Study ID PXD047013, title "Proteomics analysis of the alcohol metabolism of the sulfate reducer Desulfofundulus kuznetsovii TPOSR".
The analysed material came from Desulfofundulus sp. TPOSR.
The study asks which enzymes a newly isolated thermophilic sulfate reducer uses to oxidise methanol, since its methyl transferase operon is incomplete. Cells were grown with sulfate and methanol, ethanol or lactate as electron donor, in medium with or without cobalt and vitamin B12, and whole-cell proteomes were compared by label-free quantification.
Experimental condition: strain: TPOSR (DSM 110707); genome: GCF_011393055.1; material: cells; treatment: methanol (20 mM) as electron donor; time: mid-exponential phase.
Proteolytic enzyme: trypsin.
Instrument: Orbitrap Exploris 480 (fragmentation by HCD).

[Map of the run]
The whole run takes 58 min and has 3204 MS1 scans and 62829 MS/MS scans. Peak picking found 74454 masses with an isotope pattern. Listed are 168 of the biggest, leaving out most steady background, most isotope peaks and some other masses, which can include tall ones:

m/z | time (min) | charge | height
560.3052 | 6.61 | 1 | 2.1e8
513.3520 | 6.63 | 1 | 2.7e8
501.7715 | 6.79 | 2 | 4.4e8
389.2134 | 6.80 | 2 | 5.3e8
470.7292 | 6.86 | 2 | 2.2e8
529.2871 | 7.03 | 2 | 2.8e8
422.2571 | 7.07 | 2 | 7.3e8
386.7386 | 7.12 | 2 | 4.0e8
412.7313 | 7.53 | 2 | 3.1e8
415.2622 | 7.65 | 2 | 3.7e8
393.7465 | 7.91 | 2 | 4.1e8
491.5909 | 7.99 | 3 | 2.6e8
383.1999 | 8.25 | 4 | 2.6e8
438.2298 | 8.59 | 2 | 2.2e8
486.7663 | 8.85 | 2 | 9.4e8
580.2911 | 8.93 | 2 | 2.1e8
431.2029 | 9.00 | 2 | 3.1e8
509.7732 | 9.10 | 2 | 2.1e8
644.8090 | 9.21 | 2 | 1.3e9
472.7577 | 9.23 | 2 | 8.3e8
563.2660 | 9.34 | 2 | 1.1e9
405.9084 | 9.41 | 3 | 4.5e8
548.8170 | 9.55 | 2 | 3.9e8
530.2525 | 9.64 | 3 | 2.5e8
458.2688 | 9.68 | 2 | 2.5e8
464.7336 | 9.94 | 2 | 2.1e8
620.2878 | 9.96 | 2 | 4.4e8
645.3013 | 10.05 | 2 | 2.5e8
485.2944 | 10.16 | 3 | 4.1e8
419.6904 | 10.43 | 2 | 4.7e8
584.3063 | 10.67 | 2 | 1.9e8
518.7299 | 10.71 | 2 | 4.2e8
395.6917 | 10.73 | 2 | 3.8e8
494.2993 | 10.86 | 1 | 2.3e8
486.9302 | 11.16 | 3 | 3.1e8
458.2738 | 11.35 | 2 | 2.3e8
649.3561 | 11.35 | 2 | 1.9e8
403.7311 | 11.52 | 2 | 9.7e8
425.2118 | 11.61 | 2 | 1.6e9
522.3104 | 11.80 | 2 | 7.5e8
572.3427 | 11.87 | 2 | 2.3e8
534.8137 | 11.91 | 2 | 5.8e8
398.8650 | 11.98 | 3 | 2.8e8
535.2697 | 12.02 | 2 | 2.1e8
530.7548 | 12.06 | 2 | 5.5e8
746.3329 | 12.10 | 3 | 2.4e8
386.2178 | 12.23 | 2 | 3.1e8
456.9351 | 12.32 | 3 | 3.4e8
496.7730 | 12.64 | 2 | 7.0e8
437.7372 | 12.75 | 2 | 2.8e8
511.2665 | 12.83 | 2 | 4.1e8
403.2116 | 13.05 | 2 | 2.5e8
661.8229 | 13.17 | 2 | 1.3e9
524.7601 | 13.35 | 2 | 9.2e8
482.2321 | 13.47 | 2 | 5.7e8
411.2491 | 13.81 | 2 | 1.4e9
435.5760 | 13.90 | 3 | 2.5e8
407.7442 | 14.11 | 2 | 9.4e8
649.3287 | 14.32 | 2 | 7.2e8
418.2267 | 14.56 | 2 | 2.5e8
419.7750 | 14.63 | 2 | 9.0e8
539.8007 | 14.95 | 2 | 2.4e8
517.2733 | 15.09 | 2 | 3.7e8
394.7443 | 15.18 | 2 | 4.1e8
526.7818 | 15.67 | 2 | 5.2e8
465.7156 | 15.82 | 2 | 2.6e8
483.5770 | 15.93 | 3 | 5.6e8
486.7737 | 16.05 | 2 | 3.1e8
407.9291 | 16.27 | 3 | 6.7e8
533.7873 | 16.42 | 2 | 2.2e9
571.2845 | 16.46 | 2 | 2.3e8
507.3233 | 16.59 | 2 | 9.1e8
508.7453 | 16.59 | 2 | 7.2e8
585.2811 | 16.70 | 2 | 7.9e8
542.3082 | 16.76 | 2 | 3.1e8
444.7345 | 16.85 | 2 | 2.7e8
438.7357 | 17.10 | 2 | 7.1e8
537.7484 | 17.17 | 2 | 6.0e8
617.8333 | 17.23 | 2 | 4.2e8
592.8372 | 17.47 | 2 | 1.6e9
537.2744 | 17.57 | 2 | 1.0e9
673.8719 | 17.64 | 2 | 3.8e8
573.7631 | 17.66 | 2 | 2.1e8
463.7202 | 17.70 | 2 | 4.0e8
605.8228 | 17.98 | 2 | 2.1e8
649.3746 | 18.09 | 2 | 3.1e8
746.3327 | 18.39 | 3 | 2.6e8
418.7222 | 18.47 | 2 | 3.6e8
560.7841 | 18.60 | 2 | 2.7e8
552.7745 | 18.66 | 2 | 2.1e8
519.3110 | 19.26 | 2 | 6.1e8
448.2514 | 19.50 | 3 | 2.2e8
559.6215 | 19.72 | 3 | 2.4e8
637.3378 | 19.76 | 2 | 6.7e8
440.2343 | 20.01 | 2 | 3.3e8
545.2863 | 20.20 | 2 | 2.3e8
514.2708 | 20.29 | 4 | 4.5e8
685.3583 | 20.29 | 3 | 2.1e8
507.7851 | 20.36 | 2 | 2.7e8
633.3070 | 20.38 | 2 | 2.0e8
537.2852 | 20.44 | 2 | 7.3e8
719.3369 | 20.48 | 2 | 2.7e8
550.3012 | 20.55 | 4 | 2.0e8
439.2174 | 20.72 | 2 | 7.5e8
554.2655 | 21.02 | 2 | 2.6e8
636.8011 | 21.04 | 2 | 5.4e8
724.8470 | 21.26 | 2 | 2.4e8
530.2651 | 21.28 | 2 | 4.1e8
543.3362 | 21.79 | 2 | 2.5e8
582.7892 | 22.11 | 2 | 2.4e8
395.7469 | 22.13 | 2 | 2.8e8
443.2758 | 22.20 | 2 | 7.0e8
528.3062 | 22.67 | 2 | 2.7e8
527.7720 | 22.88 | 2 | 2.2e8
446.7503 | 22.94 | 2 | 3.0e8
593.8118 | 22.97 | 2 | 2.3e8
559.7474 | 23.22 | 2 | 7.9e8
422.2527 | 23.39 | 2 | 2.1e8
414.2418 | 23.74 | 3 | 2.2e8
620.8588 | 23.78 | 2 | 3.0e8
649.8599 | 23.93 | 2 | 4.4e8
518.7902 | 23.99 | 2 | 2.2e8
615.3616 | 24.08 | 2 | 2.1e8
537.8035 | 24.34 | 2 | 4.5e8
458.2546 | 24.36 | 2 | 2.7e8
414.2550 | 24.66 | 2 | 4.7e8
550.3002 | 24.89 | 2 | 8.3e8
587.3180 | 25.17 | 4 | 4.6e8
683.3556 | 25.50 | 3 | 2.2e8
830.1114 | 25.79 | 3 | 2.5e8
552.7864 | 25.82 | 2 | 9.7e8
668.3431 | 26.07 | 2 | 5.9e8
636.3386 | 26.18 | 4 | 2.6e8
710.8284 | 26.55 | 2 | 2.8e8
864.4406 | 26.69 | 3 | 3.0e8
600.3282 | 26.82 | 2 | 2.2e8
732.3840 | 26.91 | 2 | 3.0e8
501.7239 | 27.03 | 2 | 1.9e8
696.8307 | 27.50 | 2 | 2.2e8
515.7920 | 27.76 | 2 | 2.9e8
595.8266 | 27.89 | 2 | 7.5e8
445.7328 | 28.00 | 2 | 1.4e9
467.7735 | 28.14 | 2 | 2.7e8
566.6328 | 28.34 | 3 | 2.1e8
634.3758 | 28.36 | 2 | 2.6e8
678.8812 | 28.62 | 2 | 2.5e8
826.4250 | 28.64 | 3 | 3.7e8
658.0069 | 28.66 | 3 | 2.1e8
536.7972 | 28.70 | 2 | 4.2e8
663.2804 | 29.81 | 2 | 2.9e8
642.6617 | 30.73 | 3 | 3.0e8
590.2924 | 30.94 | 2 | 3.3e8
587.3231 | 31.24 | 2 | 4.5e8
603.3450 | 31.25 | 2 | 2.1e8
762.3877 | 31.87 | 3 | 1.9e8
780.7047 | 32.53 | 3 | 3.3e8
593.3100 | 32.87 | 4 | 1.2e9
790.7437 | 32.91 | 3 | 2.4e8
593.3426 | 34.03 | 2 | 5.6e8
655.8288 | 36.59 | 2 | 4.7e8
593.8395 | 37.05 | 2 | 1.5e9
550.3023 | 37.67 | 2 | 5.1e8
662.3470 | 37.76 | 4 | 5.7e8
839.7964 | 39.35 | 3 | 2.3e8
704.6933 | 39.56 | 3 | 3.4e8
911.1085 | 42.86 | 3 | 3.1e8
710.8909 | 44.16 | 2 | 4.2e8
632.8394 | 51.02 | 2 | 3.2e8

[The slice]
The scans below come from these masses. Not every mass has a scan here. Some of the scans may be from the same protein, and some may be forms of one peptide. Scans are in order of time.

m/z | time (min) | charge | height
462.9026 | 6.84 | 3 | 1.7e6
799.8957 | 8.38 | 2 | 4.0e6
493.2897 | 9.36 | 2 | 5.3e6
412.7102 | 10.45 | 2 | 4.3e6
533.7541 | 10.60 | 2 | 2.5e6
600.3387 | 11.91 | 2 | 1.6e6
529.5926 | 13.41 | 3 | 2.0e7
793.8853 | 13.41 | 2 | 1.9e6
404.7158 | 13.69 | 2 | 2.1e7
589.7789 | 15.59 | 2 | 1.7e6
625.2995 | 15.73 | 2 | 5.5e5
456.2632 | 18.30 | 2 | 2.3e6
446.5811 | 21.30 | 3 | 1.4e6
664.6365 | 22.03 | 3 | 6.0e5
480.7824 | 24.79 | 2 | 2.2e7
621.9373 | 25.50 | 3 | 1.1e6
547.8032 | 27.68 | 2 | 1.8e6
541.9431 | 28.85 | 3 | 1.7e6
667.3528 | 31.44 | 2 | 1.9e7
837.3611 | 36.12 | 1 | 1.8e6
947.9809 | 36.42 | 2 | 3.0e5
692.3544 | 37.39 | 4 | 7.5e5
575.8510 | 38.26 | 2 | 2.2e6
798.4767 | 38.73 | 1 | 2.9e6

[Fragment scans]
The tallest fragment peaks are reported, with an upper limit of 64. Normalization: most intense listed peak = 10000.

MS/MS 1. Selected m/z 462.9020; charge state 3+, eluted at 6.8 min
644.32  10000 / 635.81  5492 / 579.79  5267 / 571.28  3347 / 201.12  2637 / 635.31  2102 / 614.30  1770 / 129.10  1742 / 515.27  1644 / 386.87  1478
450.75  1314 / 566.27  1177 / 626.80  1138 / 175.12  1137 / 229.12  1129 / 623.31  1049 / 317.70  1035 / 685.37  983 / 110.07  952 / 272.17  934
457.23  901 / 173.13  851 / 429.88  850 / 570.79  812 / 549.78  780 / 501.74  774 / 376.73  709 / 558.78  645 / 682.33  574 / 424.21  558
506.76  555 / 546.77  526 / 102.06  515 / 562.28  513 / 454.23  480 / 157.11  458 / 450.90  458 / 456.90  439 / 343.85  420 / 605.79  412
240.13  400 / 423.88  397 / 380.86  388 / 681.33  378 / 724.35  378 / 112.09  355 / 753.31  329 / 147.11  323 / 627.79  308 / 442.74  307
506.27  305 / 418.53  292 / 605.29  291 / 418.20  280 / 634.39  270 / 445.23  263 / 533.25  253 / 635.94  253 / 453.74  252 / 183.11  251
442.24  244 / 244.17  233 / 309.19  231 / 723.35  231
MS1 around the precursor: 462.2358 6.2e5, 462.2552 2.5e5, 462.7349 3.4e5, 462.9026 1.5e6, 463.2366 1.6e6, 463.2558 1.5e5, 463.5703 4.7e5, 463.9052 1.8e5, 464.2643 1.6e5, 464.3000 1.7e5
Match: VEEEHERRFR 99%
Peak annotations: [(175.12, "y1+"), (634.39, "y4+"), (317.70, "y4++"), (450.75, "y6++"), (515.27, "y7++"), (343.85, "y7+++"), (579.79, "y8++"), (386.87, "y8+++"), (644.32, "y9++"), (429.88, "y9+++"), (229.12, "b2+"), (753.31, "b6+"), (533.25, "b8++"), (157.11, "y1-H2O+"), (309.19, "y4-NH3++"), (442.24, "y6-NH3++"), (506.27, "y7-H2O++"), (506.76, "y7-NH3++"), (570.79, "y8-H2O++"), (571.28, "y8-NH3++"), (635.31, "y9-H2O++"), (635.81, "y9-NH3++"), (201.12, "a2+"), (456.90, "prec-H2O+++"), (457.23, "prec-NH3+++"), (102.06, "immonium E"), (110.07, "immonium H"), (112.09, "immonium R-NH3")]

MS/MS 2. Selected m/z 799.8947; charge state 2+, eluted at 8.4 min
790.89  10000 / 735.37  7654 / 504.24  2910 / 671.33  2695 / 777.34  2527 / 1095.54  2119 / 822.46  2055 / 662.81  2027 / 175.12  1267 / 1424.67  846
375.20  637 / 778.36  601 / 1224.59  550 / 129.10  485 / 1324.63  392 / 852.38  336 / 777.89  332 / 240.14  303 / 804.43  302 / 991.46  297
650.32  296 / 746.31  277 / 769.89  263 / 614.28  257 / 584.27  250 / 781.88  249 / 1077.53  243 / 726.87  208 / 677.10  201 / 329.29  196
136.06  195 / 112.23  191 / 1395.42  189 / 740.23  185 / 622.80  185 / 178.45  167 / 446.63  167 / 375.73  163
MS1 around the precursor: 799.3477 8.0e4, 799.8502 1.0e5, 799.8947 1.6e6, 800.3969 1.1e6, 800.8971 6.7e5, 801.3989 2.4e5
Match: EKPPRVDTGDEAER 99%
Peak annotations: [(175.12, "y1+"), (375.20, "y3+"), (504.24, "y4+"), (777.34, "y7+"), (622.80, "y11++"), (671.33, "y12++"), (735.37, "y13++"), (822.46, "b7+"), (1095.54, "b10+"), (1224.59, "b11+"), (1424.67, "b13+"), (614.28, "y11-NH3++"), (1324.63, "y12-NH3+"), (662.81, "y12-NH3++"), (240.14, "b2-H2O+"), (804.43, "b7-H2O+"), (1077.53, "b10-H2O+"), (790.89, "prec-H2O++")]

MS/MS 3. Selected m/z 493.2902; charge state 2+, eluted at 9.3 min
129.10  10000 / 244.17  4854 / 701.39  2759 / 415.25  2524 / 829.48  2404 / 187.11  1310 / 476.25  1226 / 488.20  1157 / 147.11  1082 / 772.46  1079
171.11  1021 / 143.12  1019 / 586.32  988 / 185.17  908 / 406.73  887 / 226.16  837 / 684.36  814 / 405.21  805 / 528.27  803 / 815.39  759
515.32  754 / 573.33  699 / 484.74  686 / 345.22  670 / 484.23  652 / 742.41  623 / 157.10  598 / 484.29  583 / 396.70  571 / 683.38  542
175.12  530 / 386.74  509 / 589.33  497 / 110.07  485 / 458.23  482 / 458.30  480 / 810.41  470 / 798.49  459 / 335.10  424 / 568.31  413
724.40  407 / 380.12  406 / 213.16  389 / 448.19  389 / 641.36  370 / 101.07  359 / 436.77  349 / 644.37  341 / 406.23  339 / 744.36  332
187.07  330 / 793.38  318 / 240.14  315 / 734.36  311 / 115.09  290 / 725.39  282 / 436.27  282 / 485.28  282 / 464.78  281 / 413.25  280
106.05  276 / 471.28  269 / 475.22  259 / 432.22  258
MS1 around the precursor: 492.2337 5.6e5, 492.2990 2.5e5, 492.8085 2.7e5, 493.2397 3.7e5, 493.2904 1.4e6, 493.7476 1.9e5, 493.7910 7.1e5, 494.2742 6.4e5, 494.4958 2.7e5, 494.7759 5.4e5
Match: GVKQDLTPK 99%
Peak annotations: [(147.11, "y1+"), (244.17, "y2+"), (345.22, "y3+"), (458.30, "y4+"), (573.33, "y5+"), (701.39, "y6+"), (829.48, "y7+"), (415.25, "y7++"), (464.78, "y8++"), (157.10, "b2+"), (413.25, "b4+"), (528.27, "b5+"), (641.36, "b6+"), (742.41, "b7+"), (226.16, "y2-H2O+"), (683.38, "y6-H2O+"), (684.36, "y6-NH3+"), (406.73, "y7-NH3++"), (724.40, "b7-H2O+"), (725.39, "b7-NH3+"), (129.10, "a2+"), (484.29, "prec-H2O++"), (458.23, "int. QDLT"), (485.28, "int. KQDL"), (101.07, "immonium Q")]

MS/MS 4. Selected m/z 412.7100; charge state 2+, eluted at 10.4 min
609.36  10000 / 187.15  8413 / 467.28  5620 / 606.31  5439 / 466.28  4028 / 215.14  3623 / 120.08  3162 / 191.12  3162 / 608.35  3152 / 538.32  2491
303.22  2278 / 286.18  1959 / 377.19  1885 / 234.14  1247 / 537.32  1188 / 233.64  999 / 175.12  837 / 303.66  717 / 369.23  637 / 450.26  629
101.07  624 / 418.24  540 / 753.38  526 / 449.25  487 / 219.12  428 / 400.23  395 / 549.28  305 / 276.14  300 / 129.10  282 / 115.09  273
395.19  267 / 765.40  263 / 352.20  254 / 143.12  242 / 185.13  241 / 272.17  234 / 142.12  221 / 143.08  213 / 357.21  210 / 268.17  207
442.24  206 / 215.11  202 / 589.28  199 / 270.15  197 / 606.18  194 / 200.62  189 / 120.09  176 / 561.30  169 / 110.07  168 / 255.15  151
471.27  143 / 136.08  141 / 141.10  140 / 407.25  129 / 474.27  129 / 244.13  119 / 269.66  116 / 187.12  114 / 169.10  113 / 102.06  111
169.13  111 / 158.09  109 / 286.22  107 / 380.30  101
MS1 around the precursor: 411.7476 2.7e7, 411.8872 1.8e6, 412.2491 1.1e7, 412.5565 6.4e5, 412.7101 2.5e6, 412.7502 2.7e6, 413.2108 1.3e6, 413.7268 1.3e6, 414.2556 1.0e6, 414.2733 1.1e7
Match: AFGMDKR 99%
Peak annotations: [(175.12, "y1+"), (303.22, "y2+"), (418.24, "y3+"), (549.28, "y4+"), (606.31, "y5+"), (303.66, "y5++"), (753.38, "y6+"), (377.19, "y6++"), (219.12, "b2+"), (276.14, "b3+"), (158.09, "y1-NH3+"), (400.23, "y3-H2O+"), (589.28, "y5-NH3+"), (191.12, "a2+"), (120.08, "immonium F")]

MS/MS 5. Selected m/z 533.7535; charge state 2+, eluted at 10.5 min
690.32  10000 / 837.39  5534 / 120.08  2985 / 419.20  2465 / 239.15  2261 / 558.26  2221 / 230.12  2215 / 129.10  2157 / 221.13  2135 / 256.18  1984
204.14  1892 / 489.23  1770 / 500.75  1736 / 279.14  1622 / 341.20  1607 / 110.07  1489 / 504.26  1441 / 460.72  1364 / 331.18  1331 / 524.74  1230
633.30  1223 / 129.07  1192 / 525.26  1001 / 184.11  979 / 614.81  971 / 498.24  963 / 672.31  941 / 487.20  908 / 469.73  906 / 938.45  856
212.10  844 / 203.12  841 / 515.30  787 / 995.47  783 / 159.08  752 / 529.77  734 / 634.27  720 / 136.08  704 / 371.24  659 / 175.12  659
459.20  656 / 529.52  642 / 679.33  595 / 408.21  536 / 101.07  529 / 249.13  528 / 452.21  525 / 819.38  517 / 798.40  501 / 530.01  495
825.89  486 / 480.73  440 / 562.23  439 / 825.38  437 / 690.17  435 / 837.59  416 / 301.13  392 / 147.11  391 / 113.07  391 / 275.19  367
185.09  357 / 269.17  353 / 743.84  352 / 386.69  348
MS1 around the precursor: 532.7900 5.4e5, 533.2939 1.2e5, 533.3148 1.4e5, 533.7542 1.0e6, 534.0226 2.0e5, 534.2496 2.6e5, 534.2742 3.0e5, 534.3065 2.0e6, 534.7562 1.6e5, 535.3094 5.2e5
Match: AGTFGEYHGK 99%
Peak annotations: [(147.11, "y1+"), (204.14, "y2+"), (341.20, "y3+"), (504.26, "y4+"), (633.30, "y5+"), (690.32, "y6+"), (837.39, "y7+"), (419.20, "y7++"), (938.45, "y8+"), (469.73, "y8++"), (995.47, "y9+"), (498.24, "y9++"), (129.07, "b2+"), (230.12, "b3+"), (129.10, "y1-H2O+"), (672.31, "y6-H2O+"), (819.38, "y7-H2O+"), (460.72, "y8-H2O++"), (489.23, "y9-H2O++"), (212.10, "b3-H2O+"), (101.07, "a2+"), (524.74, "prec-H2O++"), (159.08, "int. GT"), (221.13, "int. TF-CO"), (249.13, "int. TF"), (301.13, "int. YH"), (487.20, "int. GEYH"), (110.07, "immonium H"), (120.08, "immonium F"), (136.08, "immonium Y")]

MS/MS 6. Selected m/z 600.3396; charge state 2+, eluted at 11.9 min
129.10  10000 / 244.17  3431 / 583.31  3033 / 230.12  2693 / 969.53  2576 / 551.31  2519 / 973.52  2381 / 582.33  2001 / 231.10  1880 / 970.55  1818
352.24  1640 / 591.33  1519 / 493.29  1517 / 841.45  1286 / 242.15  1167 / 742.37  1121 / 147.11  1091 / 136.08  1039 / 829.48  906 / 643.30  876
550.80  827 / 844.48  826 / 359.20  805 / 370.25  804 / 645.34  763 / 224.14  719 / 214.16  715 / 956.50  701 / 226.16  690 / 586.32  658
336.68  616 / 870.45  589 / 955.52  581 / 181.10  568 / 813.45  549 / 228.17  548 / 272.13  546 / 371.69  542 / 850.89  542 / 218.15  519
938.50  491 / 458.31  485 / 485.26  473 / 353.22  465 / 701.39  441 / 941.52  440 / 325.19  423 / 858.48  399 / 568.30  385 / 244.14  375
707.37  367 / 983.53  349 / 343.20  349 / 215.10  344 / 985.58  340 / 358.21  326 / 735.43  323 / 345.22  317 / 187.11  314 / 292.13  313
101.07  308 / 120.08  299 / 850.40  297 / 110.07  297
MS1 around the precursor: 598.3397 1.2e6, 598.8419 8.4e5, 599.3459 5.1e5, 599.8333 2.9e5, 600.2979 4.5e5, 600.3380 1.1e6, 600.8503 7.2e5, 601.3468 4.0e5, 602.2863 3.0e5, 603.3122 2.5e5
Against scan 3, the neutral mass is about 214.10 Da heavier. Shared peaks include scan 3's y1+, y2+, y3+, y4+, y6+ and y7+. Moved by the same mass: scan 3's b5+ to 742.37 (b7+ here), b7+ to 956.50 (b9+ here).
Match: VDGVKQDLTPK 99%
Peak annotations: [(147.11, "y1+"), (244.17, "y2+"), (345.22, "y3+"), (458.31, "y4+"), (701.39, "y6+"), (829.48, "y7+"), (985.58, "y9+"), (493.29, "y9++"), (550.80, "y10++"), (215.10, "b2+"), (272.13, "b3+"), (742.37, "b7+"), (371.69, "b7++"), (956.50, "b9+"), (129.10, "y1-H2O+"), (226.16, "y2-H2O+"), (938.50, "b9-H2O+"), (187.11, "a2+"), (591.33, "prec-H2O++"), (101.07, "immonium Q")]

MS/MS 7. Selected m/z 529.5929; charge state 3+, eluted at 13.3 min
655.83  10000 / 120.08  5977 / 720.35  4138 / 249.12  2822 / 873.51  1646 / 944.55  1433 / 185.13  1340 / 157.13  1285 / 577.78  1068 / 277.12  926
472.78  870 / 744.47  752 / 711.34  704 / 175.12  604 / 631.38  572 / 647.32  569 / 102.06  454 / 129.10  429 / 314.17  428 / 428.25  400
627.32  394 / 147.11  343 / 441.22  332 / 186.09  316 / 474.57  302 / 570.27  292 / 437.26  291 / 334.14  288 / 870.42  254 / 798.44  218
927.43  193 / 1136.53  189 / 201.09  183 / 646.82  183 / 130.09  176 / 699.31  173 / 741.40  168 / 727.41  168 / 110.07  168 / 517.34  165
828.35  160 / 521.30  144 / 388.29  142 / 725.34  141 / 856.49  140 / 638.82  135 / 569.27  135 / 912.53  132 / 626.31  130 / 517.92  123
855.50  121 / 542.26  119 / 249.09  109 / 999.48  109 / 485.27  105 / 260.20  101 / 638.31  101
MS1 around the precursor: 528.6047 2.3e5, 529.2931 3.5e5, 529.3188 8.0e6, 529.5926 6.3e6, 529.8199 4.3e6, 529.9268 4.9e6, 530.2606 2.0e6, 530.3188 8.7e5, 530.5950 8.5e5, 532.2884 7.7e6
Match: FEGVARVEEEHER 99%
Peak annotations: [(175.12, "y1+"), (441.22, "y3+"), (570.27, "y4+"), (699.31, "y5+"), (828.35, "y6+"), (542.26, "y8++"), (577.78, "y9++"), (627.32, "y10++"), (655.83, "y11++"), (720.35, "y12++"), (277.12, "b2+"), (334.14, "b3+"), (569.27, "y9-NH3++"), (646.82, "y11-H2O++"), (647.32, "y11-NH3++"), (711.34, "y12-H2O++"), (249.12, "a2+"), (102.06, "immonium E"), (110.07, "immonium H"), (120.08, "immonium F")]

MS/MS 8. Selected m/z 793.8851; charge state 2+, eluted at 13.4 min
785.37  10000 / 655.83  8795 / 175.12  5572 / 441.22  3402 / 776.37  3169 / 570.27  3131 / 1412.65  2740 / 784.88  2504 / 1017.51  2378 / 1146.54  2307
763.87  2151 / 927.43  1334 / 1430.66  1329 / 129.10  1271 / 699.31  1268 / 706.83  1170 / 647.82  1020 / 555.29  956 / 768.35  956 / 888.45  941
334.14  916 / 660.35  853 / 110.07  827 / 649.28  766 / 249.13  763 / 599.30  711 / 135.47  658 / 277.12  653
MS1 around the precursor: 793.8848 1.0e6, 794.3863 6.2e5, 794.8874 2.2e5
Same neutral mass as scan 7, in a different charge state and at about the same time. Recurring here: scan 7's b2+, b3+, y1+, y3+, y4+, y5+ and y11++.
Match: FEGVARVEEEHER 99%
Peak annotations: [(175.12, "y1+"), (441.22, "y3+"), (570.27, "y4+"), (699.31, "y5+"), (927.43, "y7+"), (655.83, "y11++"), (277.12, "b2+"), (334.14, "b3+"), (660.35, "b6+"), (888.45, "b8+"), (1017.51, "b9+"), (1146.54, "b10+"), (1412.65, "b12+"), (706.83, "b12++"), (249.13, "a2+"), (784.88, "prec-H2O++"), (785.37, "prec-NH3++"), (110.07, "immonium H")]

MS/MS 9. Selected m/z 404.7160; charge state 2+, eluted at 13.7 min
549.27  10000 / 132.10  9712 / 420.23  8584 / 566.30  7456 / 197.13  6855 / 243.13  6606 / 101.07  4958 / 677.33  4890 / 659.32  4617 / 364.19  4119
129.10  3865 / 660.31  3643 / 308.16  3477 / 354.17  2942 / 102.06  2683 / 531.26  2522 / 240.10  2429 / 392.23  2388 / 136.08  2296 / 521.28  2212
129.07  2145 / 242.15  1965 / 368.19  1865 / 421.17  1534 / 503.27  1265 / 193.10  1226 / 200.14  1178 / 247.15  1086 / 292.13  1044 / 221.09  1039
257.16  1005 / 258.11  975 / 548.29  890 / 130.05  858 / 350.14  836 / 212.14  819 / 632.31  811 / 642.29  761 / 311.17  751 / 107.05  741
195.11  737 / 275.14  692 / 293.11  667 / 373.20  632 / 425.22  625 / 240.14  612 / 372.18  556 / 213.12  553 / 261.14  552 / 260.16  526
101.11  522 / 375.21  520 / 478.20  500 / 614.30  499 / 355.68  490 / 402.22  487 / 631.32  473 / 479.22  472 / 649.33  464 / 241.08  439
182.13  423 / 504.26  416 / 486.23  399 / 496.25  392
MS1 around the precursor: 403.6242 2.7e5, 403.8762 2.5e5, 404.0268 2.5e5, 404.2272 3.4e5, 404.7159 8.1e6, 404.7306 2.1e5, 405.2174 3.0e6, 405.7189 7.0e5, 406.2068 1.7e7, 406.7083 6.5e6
Match: KAGYEQI 95%
Peak annotations: [(132.10, "y1+"), (260.16, "y2+"), (200.14, "b2+"), (257.16, "b3+"), (420.23, "b4+"), (549.27, "b5+"), (275.14, "b5++"), (677.33, "b6+"), (242.15, "y2-H2O+"), (243.13, "y2-NH3+"), (372.18, "y3-NH3+"), (182.13, "b2-H2O+"), (240.14, "b3-NH3+"), (402.22, "b4-H2O+"), (531.26, "b5-H2O+"), (659.32, "b6-H2O+"), (660.31, "b6-NH3+"), (101.11, "a1+"), (392.23, "a4+"), (521.28, "a5+"), (649.33, "a6+"), (129.07, "int. AG"), (193.10, "int. GY-CO"), (221.09, "int. GY"), (240.10, "int. EQ-H2O"), (258.11, "int. EQ"), (292.13, "int. AGY"), (293.11, "int. YE"), (350.14, "int. GYE"), (421.17, "int. YEQ"), (478.20, "int. GYEQ"), (101.07, "immonium Q"), (102.06, "immonium E"), (136.08, "immonium Y")]

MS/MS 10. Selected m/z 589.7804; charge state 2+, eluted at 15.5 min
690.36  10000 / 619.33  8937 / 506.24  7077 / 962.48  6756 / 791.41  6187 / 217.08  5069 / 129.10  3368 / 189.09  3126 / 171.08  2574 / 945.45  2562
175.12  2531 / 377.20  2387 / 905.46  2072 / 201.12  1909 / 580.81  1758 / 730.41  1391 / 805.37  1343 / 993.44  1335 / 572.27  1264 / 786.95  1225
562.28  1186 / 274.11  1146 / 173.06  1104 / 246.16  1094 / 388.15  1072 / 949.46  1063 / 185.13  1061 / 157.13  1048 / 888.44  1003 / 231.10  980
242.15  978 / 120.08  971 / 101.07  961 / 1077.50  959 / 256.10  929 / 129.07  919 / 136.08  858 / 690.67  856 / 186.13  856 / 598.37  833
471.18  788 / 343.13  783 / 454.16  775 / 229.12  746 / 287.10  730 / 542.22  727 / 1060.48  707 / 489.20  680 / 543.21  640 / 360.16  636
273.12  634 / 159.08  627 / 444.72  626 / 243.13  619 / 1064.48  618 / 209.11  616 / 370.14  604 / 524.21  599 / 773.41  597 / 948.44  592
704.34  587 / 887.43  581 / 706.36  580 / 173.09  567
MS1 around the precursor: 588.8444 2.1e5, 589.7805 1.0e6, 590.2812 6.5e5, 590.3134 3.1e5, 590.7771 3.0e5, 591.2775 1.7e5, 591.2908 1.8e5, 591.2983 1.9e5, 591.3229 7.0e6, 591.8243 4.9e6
Match: TDGNTAIEMAR 99%
Peak annotations: [(175.12, "y1+"), (246.16, "y2+"), (377.20, "y3+"), (506.24, "y4+"), (619.33, "y5+"), (690.36, "y6+"), (791.41, "y7+"), (905.46, "y8+"), (962.48, "y9+"), (1077.50, "y10+"), (217.08, "b2+"), (274.11, "b3+"), (388.15, "b4+"), (489.20, "b5+"), (773.41, "y7-H2O+"), (888.44, "y8-NH3+"), (444.72, "y8-NH3++"), (945.45, "y9-NH3+"), (1060.48, "y10-NH3+"), (256.10, "b3-H2O+"), (370.14, "b4-H2O+"), (471.18, "b5-H2O+"), (542.22, "b6-H2O+"), (543.21, "b6-NH3+"), (189.09, "a2+"), (157.13, "int. AI-CO"), (173.06, "int. DG"), (173.09, "int. TA"), (185.13, "int. AI"), (243.13, "int. IE"), (273.12, "int. GNT"), (287.10, "int. DGN")]

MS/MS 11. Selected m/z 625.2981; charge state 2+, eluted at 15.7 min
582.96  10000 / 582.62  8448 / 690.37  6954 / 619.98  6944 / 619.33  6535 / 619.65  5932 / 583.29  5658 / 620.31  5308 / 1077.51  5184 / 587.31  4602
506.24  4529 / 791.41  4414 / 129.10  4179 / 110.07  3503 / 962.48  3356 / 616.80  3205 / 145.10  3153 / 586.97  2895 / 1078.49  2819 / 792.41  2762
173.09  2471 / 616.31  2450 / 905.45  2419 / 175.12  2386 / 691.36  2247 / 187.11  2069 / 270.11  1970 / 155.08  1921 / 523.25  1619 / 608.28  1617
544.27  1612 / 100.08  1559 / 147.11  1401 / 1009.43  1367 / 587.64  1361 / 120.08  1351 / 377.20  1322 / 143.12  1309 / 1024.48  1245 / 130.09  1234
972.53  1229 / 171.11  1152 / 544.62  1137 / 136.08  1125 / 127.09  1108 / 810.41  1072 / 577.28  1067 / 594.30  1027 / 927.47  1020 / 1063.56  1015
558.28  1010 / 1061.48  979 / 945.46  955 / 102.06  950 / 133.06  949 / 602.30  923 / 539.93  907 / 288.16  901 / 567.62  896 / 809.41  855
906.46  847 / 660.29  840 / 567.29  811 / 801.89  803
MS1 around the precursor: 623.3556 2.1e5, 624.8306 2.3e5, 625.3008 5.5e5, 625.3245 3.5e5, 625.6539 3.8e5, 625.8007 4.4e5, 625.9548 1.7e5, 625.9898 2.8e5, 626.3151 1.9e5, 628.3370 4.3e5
Relative to scan 10, this peptide measures about 71.04 Da heavier. Shared peaks include that scan's y3+, y4+, y5+, y6+, y7+, y8+, y9+ and y10+.
Match: ATDGNTAIEMAR 99%
Peak annotations: [(175.12, "y1+"), (377.20, "y3+"), (506.24, "y4+"), (619.33, "y5+"), (690.37, "y6+"), (791.41, "y7+"), (905.45, "y8+"), (962.48, "y9+"), (1077.51, "y10+"), (173.09, "b2+"), (602.30, "y5-NH3+"), (945.46, "y9-NH3+"), (155.08, "b2-H2O+"), (270.11, "b3-H2O+"), (145.10, "a2+"), (102.06, "immonium E")]

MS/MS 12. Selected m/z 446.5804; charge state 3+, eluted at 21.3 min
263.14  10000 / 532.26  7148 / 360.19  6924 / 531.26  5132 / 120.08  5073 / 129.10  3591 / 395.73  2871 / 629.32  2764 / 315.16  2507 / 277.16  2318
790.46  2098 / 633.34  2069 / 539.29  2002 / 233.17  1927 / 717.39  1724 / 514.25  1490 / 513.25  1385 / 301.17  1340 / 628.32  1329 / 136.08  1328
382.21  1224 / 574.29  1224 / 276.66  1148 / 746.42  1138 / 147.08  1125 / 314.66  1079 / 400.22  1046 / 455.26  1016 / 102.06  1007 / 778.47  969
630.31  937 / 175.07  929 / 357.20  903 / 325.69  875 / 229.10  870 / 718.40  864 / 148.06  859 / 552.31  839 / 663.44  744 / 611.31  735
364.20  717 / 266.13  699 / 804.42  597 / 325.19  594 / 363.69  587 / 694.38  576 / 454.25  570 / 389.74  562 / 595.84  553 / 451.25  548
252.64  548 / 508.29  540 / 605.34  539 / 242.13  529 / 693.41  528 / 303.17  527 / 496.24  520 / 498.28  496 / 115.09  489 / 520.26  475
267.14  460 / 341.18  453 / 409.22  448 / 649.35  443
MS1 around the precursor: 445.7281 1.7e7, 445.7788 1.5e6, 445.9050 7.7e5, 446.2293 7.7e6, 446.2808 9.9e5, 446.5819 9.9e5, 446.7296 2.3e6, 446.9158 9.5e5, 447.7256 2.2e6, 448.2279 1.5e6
Match: FLASEPGKVFSR 98%
Peak annotations: [(409.22, "y3+"), (508.29, "y4+"), (693.41, "y6+"), (790.46, "y7+"), (395.73, "y7++"), (539.29, "y10++"), (595.84, "y11++"), (451.25, "y8-H2O++"), (233.17, "a2+"), (102.06, "immonium E"), (120.08, "immonium F")]

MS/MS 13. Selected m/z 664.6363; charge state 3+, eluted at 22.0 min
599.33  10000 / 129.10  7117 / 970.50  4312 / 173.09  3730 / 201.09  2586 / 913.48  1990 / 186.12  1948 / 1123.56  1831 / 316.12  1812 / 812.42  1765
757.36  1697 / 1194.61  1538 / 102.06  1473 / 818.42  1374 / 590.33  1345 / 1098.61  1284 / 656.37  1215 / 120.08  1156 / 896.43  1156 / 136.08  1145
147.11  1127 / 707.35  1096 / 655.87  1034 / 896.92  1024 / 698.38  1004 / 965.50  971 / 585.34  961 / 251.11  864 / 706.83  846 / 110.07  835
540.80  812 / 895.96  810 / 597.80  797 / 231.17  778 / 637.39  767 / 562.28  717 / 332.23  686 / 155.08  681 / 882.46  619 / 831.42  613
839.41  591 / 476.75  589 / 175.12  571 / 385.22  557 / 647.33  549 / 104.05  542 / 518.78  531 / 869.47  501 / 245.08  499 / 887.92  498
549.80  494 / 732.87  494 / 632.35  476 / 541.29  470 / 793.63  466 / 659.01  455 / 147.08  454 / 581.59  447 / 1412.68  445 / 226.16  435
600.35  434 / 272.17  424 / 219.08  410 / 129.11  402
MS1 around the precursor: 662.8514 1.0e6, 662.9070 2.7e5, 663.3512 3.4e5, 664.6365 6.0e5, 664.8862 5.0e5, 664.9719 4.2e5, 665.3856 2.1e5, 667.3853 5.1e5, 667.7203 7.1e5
Match: AEDYTSMAGTFGEYHGKK 99%
Peak annotations: [(147.11, "y1+"), (332.23, "y3+"), (632.35, "y5+"), (818.42, "y7+"), (965.50, "y8+"), (1123.56, "y10+"), (562.28, "y10++"), (1194.61, "y11+"), (597.80, "y11++"), (1412.68, "y13+"), (706.83, "y13++"), (757.36, "y14++"), (201.09, "b2+"), (316.12, "b3+"), (129.10, "y1-H2O+"), (173.09, "a2+"), (102.06, "immonium E"), (104.05, "immonium M"), (110.07, "immonium H"), (120.08, "immonium F"), (136.08, "immonium Y")]

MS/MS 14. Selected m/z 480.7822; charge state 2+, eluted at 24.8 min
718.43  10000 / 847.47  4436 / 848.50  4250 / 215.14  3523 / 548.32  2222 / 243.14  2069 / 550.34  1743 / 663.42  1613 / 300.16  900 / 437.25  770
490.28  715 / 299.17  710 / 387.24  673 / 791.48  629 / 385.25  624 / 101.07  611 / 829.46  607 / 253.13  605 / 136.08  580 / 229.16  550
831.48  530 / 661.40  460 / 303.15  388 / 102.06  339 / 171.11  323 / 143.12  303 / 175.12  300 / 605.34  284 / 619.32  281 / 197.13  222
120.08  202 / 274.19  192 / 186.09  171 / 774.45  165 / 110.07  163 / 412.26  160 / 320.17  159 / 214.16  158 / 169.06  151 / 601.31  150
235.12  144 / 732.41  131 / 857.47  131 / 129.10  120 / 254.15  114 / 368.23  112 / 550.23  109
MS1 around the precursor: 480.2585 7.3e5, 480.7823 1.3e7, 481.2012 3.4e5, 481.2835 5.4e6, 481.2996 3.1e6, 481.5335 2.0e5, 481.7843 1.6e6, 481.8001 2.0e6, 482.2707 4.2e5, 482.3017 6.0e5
Match: IEGIYRPI 99%
Peak annotations: [(229.16, "y2+"), (385.25, "y3+"), (548.32, "y4+"), (661.40, "y5+"), (718.43, "y6+"), (847.47, "y7+"), (243.14, "b2+"), (300.16, "b3+"), (732.41, "b6+"), (829.46, "b7+"), (368.23, "y3-NH3+"), (215.14, "a2+"), (143.12, "int. GI-CO"), (171.11, "int. GI"), (320.17, "int. YR"), (490.28, "int. GIYR"), (102.06, "immonium E"), (136.08, "immonium Y")]

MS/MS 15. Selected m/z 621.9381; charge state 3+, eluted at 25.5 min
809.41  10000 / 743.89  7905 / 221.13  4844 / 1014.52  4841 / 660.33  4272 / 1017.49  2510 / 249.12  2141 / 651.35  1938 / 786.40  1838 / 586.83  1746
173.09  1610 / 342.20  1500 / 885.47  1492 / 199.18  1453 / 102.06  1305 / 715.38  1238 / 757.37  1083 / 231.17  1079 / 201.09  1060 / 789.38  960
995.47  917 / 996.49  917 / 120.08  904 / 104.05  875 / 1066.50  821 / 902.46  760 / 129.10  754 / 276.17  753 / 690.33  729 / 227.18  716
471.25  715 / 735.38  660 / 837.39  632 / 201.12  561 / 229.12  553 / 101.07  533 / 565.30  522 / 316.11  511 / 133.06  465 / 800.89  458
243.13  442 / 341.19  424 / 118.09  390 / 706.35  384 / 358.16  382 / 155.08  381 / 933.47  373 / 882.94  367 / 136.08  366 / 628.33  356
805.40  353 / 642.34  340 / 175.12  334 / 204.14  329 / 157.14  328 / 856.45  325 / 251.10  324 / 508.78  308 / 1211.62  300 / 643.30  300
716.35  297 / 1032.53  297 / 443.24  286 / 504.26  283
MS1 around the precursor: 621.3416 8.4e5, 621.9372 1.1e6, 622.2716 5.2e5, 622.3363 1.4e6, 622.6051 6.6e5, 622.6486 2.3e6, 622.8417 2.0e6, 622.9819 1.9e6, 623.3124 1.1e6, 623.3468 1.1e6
Compared with scan 13, this peptide measures about 128.09 Da lighter. The peaks in common include that scan's b2+ and b3+. Moved by the same mass: scan 13's y3+ to 204.14 (y2+ here), y5+ to 504.26 (y4+ here), y7+ to 690.33 (y6+ here), y8+ to 837.39 (y7+ here), y10+ to 995.47 (y9+ here).
Match: AEDYTSMAGTFGEYHGK 90%
Peak annotations: [(204.14, "y2+"), (341.19, "y3+"), (504.26, "y4+"), (690.33, "y6+"), (837.39, "y7+"), (995.47, "y9+"), (1066.50, "y10+"), (201.09, "b2+"), (316.11, "b3+"), (129.10, "y1-H2O+"), (173.09, "a2+"), (102.06, "immonium E"), (104.05, "immonium M"), (120.08, "immonium F"), (136.08, "immonium Y")]

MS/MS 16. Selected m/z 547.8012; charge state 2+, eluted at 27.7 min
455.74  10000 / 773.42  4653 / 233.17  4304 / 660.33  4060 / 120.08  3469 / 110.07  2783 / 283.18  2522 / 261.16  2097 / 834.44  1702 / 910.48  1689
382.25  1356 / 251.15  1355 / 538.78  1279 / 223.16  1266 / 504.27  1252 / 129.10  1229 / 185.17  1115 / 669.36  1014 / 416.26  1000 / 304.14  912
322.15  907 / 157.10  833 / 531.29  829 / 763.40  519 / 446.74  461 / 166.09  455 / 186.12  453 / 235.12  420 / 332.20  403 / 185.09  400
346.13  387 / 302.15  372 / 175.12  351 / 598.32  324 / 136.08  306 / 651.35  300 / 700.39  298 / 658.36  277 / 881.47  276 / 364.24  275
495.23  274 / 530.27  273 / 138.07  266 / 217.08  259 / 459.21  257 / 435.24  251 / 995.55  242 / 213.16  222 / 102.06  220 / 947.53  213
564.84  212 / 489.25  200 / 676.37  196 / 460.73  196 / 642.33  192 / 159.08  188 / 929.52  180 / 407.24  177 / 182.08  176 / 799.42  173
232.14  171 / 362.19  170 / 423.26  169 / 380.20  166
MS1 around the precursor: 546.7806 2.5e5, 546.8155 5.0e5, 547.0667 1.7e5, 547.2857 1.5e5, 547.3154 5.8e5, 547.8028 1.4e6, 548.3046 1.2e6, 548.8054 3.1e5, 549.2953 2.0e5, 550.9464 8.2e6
Match: FLASEPGKVF 80%
Peak annotations: [(166.09, "y1+"), (676.37, "y6+"), (763.40, "y7+"), (834.44, "y8+"), (947.53, "y9+"), (261.16, "b2+"), (332.20, "b3+"), (929.52, "b9+"), (658.36, "y6-H2O+"), (530.27, "b5-H2O+"), (233.17, "a2+"), (283.18, "int. PGK"), (382.25, "int. PGKV"), (102.06, "immonium E"), (120.08, "immonium F")]

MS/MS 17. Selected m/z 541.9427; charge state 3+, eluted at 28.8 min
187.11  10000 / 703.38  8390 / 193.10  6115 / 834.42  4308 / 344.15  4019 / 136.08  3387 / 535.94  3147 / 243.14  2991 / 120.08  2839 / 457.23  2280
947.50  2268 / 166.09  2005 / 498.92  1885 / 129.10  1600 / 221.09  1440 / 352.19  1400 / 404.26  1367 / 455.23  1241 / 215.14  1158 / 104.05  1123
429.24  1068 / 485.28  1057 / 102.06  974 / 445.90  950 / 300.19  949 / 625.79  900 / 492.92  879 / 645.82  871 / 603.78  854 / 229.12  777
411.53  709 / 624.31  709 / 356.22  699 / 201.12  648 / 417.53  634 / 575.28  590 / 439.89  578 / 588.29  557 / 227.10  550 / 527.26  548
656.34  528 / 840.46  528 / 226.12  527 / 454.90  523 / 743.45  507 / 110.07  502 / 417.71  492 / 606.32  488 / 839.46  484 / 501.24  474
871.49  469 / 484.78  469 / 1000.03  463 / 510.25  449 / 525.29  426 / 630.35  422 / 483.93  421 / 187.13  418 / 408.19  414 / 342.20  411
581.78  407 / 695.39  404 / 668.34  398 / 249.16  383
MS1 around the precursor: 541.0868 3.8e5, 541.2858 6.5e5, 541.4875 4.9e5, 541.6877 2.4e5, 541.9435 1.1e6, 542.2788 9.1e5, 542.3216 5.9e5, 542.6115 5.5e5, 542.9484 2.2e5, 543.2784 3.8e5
Match: GYIDDIIMPSDTRK 99%
Peak annotations: [(404.26, "y3+"), (606.32, "y5+"), (703.38, "y6+"), (352.19, "y6++"), (834.42, "y7+"), (417.71, "y7++"), (947.50, "y8+"), (645.82, "y11++"), (221.09, "b2+"), (129.10, "y1-H2O+"), (193.10, "a2+"), (535.94, "prec-H2O+++"), (342.20, "int. DII"), (344.15, "int. IDD"), (457.23, "int. IDDI"), (104.05, "immonium M"), (136.08, "immonium Y")]

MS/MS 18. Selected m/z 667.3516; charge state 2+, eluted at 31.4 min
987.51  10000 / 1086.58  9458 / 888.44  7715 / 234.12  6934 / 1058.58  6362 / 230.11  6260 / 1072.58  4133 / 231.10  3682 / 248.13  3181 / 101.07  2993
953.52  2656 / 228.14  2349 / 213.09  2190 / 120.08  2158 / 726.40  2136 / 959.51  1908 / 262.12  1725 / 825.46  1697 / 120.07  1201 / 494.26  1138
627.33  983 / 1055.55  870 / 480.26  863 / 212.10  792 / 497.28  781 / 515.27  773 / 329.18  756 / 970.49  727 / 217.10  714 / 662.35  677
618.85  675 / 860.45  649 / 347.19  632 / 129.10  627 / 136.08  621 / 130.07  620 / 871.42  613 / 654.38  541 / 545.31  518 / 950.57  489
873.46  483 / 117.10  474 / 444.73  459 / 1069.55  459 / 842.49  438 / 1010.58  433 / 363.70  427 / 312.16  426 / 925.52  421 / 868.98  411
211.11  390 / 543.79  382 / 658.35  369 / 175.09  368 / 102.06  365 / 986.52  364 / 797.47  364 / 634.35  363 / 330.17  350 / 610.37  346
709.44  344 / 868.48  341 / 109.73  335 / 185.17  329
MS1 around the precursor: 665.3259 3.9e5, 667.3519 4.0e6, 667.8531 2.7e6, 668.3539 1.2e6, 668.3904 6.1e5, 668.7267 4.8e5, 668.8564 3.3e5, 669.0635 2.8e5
Match: no reliable match

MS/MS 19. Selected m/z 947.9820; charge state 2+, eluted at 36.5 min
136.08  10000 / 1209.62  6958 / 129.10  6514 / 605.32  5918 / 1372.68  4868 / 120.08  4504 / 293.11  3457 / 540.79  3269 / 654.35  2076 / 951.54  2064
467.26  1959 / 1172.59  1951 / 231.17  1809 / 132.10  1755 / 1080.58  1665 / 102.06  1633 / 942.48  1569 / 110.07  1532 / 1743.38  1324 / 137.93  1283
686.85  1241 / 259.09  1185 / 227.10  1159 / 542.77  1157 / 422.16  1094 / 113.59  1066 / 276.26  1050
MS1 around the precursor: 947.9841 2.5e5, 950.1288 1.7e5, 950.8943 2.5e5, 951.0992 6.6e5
Match: RPEIASPTVEEYYEVL 90%
Peak annotations: [(132.10, "y1+"), (231.17, "y2+"), (654.35, "b6+"), (951.54, "b9+"), (1080.58, "b10+"), (540.79, "b10++"), (1209.62, "b11+"), (605.32, "b11++"), (1372.68, "b12+"), (686.85, "b12++"), (467.26, "b9-H2O++"), (227.10, "int. PE"), (259.09, "int. EE"), (293.11, "int. EY"), (102.06, "immonium E"), (136.08, "immonium Y")]

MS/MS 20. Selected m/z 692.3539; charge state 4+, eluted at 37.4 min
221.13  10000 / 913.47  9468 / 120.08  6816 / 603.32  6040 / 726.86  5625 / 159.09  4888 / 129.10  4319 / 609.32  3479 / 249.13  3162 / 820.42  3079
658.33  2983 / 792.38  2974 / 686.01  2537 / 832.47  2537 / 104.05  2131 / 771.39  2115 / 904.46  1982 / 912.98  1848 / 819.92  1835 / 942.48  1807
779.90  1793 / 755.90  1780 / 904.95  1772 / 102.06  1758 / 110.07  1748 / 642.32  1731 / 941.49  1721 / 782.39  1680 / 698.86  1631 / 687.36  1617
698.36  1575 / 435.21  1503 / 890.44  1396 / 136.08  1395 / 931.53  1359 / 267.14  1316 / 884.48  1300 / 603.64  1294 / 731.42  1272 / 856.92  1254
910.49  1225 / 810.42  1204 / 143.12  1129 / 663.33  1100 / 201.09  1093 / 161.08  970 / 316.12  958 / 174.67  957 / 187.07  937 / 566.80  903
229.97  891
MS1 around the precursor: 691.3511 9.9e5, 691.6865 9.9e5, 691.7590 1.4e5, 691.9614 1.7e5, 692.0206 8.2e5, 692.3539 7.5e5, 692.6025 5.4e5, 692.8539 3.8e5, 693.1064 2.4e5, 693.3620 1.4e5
Match: GEELDKVLGLEMGADDYVTKPFSPR 99%
Peak annotations: [(603.32, "y5+"), (731.42, "y6+"), (832.47, "y7+"), (931.53, "y8+"), (698.36, "y12++"), (726.86, "y13++"), (792.38, "y14++"), (856.92, "y15++"), (187.07, "b2+"), (771.39, "b7+"), (884.48, "b8+"), (941.49, "b9+"), (904.95, "y16-NH3++"), (102.06, "immonium E"), (104.05, "immonium M"), (120.08, "immonium F"), (136.08, "immonium Y"), (698.86, "y12++ iso1")]

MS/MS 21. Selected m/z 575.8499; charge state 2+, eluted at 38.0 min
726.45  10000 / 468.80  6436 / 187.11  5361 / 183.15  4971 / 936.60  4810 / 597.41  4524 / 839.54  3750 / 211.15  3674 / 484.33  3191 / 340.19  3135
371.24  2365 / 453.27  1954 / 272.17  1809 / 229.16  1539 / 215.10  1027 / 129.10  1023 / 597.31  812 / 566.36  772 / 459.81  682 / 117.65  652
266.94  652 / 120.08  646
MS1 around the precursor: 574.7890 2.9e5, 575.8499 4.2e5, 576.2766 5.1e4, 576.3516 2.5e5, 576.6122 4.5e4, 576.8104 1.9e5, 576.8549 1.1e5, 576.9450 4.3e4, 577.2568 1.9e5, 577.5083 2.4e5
Match: DVPLELIVPR 99%
Peak annotations: [(272.17, "y2+"), (371.24, "y3+"), (484.33, "y4+"), (597.41, "y5+"), (726.45, "y6+"), (839.54, "y7+"), (936.60, "y8+"), (468.80, "y8++"), (215.10, "b2+"), (187.11, "a2+"), (183.15, "int. PL-CO"), (211.15, "int. PL"), (340.19, "int. PLE"), (453.27, "int. PLEL"), (566.36, "int. PLELI")]

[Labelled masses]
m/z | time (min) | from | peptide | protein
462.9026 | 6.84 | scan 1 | VEEEHERRFR | Rubrerythrin (A0A1M6LTK3)
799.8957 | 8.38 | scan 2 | EKPPRVDTGDEAER | Acetyl-CoA carboxylase, carboxyltransferase component (A0A1M6A4P3)
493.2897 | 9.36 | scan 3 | GVKQDLTPK | Stage 0 sporulation protein A homolog (A0A1M6CG43)
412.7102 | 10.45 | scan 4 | AFGMDKR | Acetyl-CoA carboxylase, carboxyltransferase component (A0A1M6A4P3)
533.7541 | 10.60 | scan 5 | AGTFGEYHGK | Acetyl-CoA carboxylase, carboxyltransferase component (A0A1M6A4P3)
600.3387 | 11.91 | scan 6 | VDGVKQDLTPK | Stage 0 sporulation protein A homolog (A0A1M6CG43)
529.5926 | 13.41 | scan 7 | FEGVARVEEEHER | Rubrerythrin (A0A1M6LTK3)
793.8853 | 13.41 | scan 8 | FEGVARVEEEHER | Rubrerythrin (A0A1M6LTK3)
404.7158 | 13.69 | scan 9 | KAGYEQI | Rubrerythrin (A0A1M6LTK3)
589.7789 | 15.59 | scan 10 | TDGNTAIEMAR | Stage 0 sporulation protein A homolog (A0A1M6CG43)
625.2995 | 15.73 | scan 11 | ATDGNTAIEMAR | Stage 0 sporulation protein A homolog (A0A1M6CG43)
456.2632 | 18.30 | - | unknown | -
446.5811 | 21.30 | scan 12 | FLASEPGKVFSR | Stage 0 sporulation protein A homolog (A0A1M6CG43)
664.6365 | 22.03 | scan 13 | AEDYTSMAGTFGEYHGKK | Acetyl-CoA carboxylase, carboxyltransferase component (A0A1M6A4P3)
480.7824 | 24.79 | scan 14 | IEGIYRPI | DRTGG domain-containing protein (A0A1M6EMC6)
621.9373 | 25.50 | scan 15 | AEDYTSMAGTFGEYHGK | Acetyl-CoA carboxylase, carboxyltransferase component (A0A1M6A4P3)
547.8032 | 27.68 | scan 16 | FLASEPGKVF (uncertain) | Stage 0 sporulation protein A homolog (A0A1M6CG43), if the peptide is right
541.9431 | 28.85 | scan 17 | GYIDDIIMPSDTRK | Acetyl-CoA carboxylase, carboxyltransferase component (A0A1M6A4P3)
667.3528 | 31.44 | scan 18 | unknown | -
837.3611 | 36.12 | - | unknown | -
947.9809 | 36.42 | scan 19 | RPEIASPTVEEYYEVL | DRTGG domain-containing protein (A0A1M6EMC6)
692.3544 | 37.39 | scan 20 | GEELDKVLGLEMGADDYVTKPFSPR | Stage 0 sporulation protein A homolog (A0A1M6CG43)
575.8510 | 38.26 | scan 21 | DVPLELIVPR | DRTGG domain-containing protein (A0A1M6EMC6)
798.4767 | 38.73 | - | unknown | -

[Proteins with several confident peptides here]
- Scans 1, 7, 8 and 9: 3 peptides of Rubrerythrin (SAMN02745219_03239, A0A1M6LTK3, Desulfofundulus thermosubterraneus). These scans cover residues 36-42 and 108-123 of its 178 residues.
- Scans 2, 4, 5, 13, 15 and 17: 6 peptides of Acetyl-CoA carboxylase, carboxyltransferase component (SAMN02745219_00002, A0A1M6A4P3, Desulfofundulus thermosubterraneus). These scans cover residues 60-66, 89-106, 250-263 and 474-487 of its 513 residues.
- Scans 3, 6, 10, 11, 12 and 20: 6 peptides of Stage 0 sporulation protein A homolog (SAMN02745219_00660, A0A1M6CG43, Desulfofundulus thermosubterraneus). These scans cover residues 31-42, 85-109, 154-164 and 171-182 of its 236 residues. Scan 16 may belong here too.
- Scans 14, 19 and 21: 3 peptides of DRTGG domain-containing protein (SAMN02745219_01242, A0A1M6EMC6, Desulfofundulus thermosubterraneus). These scans cover residues 62-71, 178-185 and 200-215 of its 349 residues.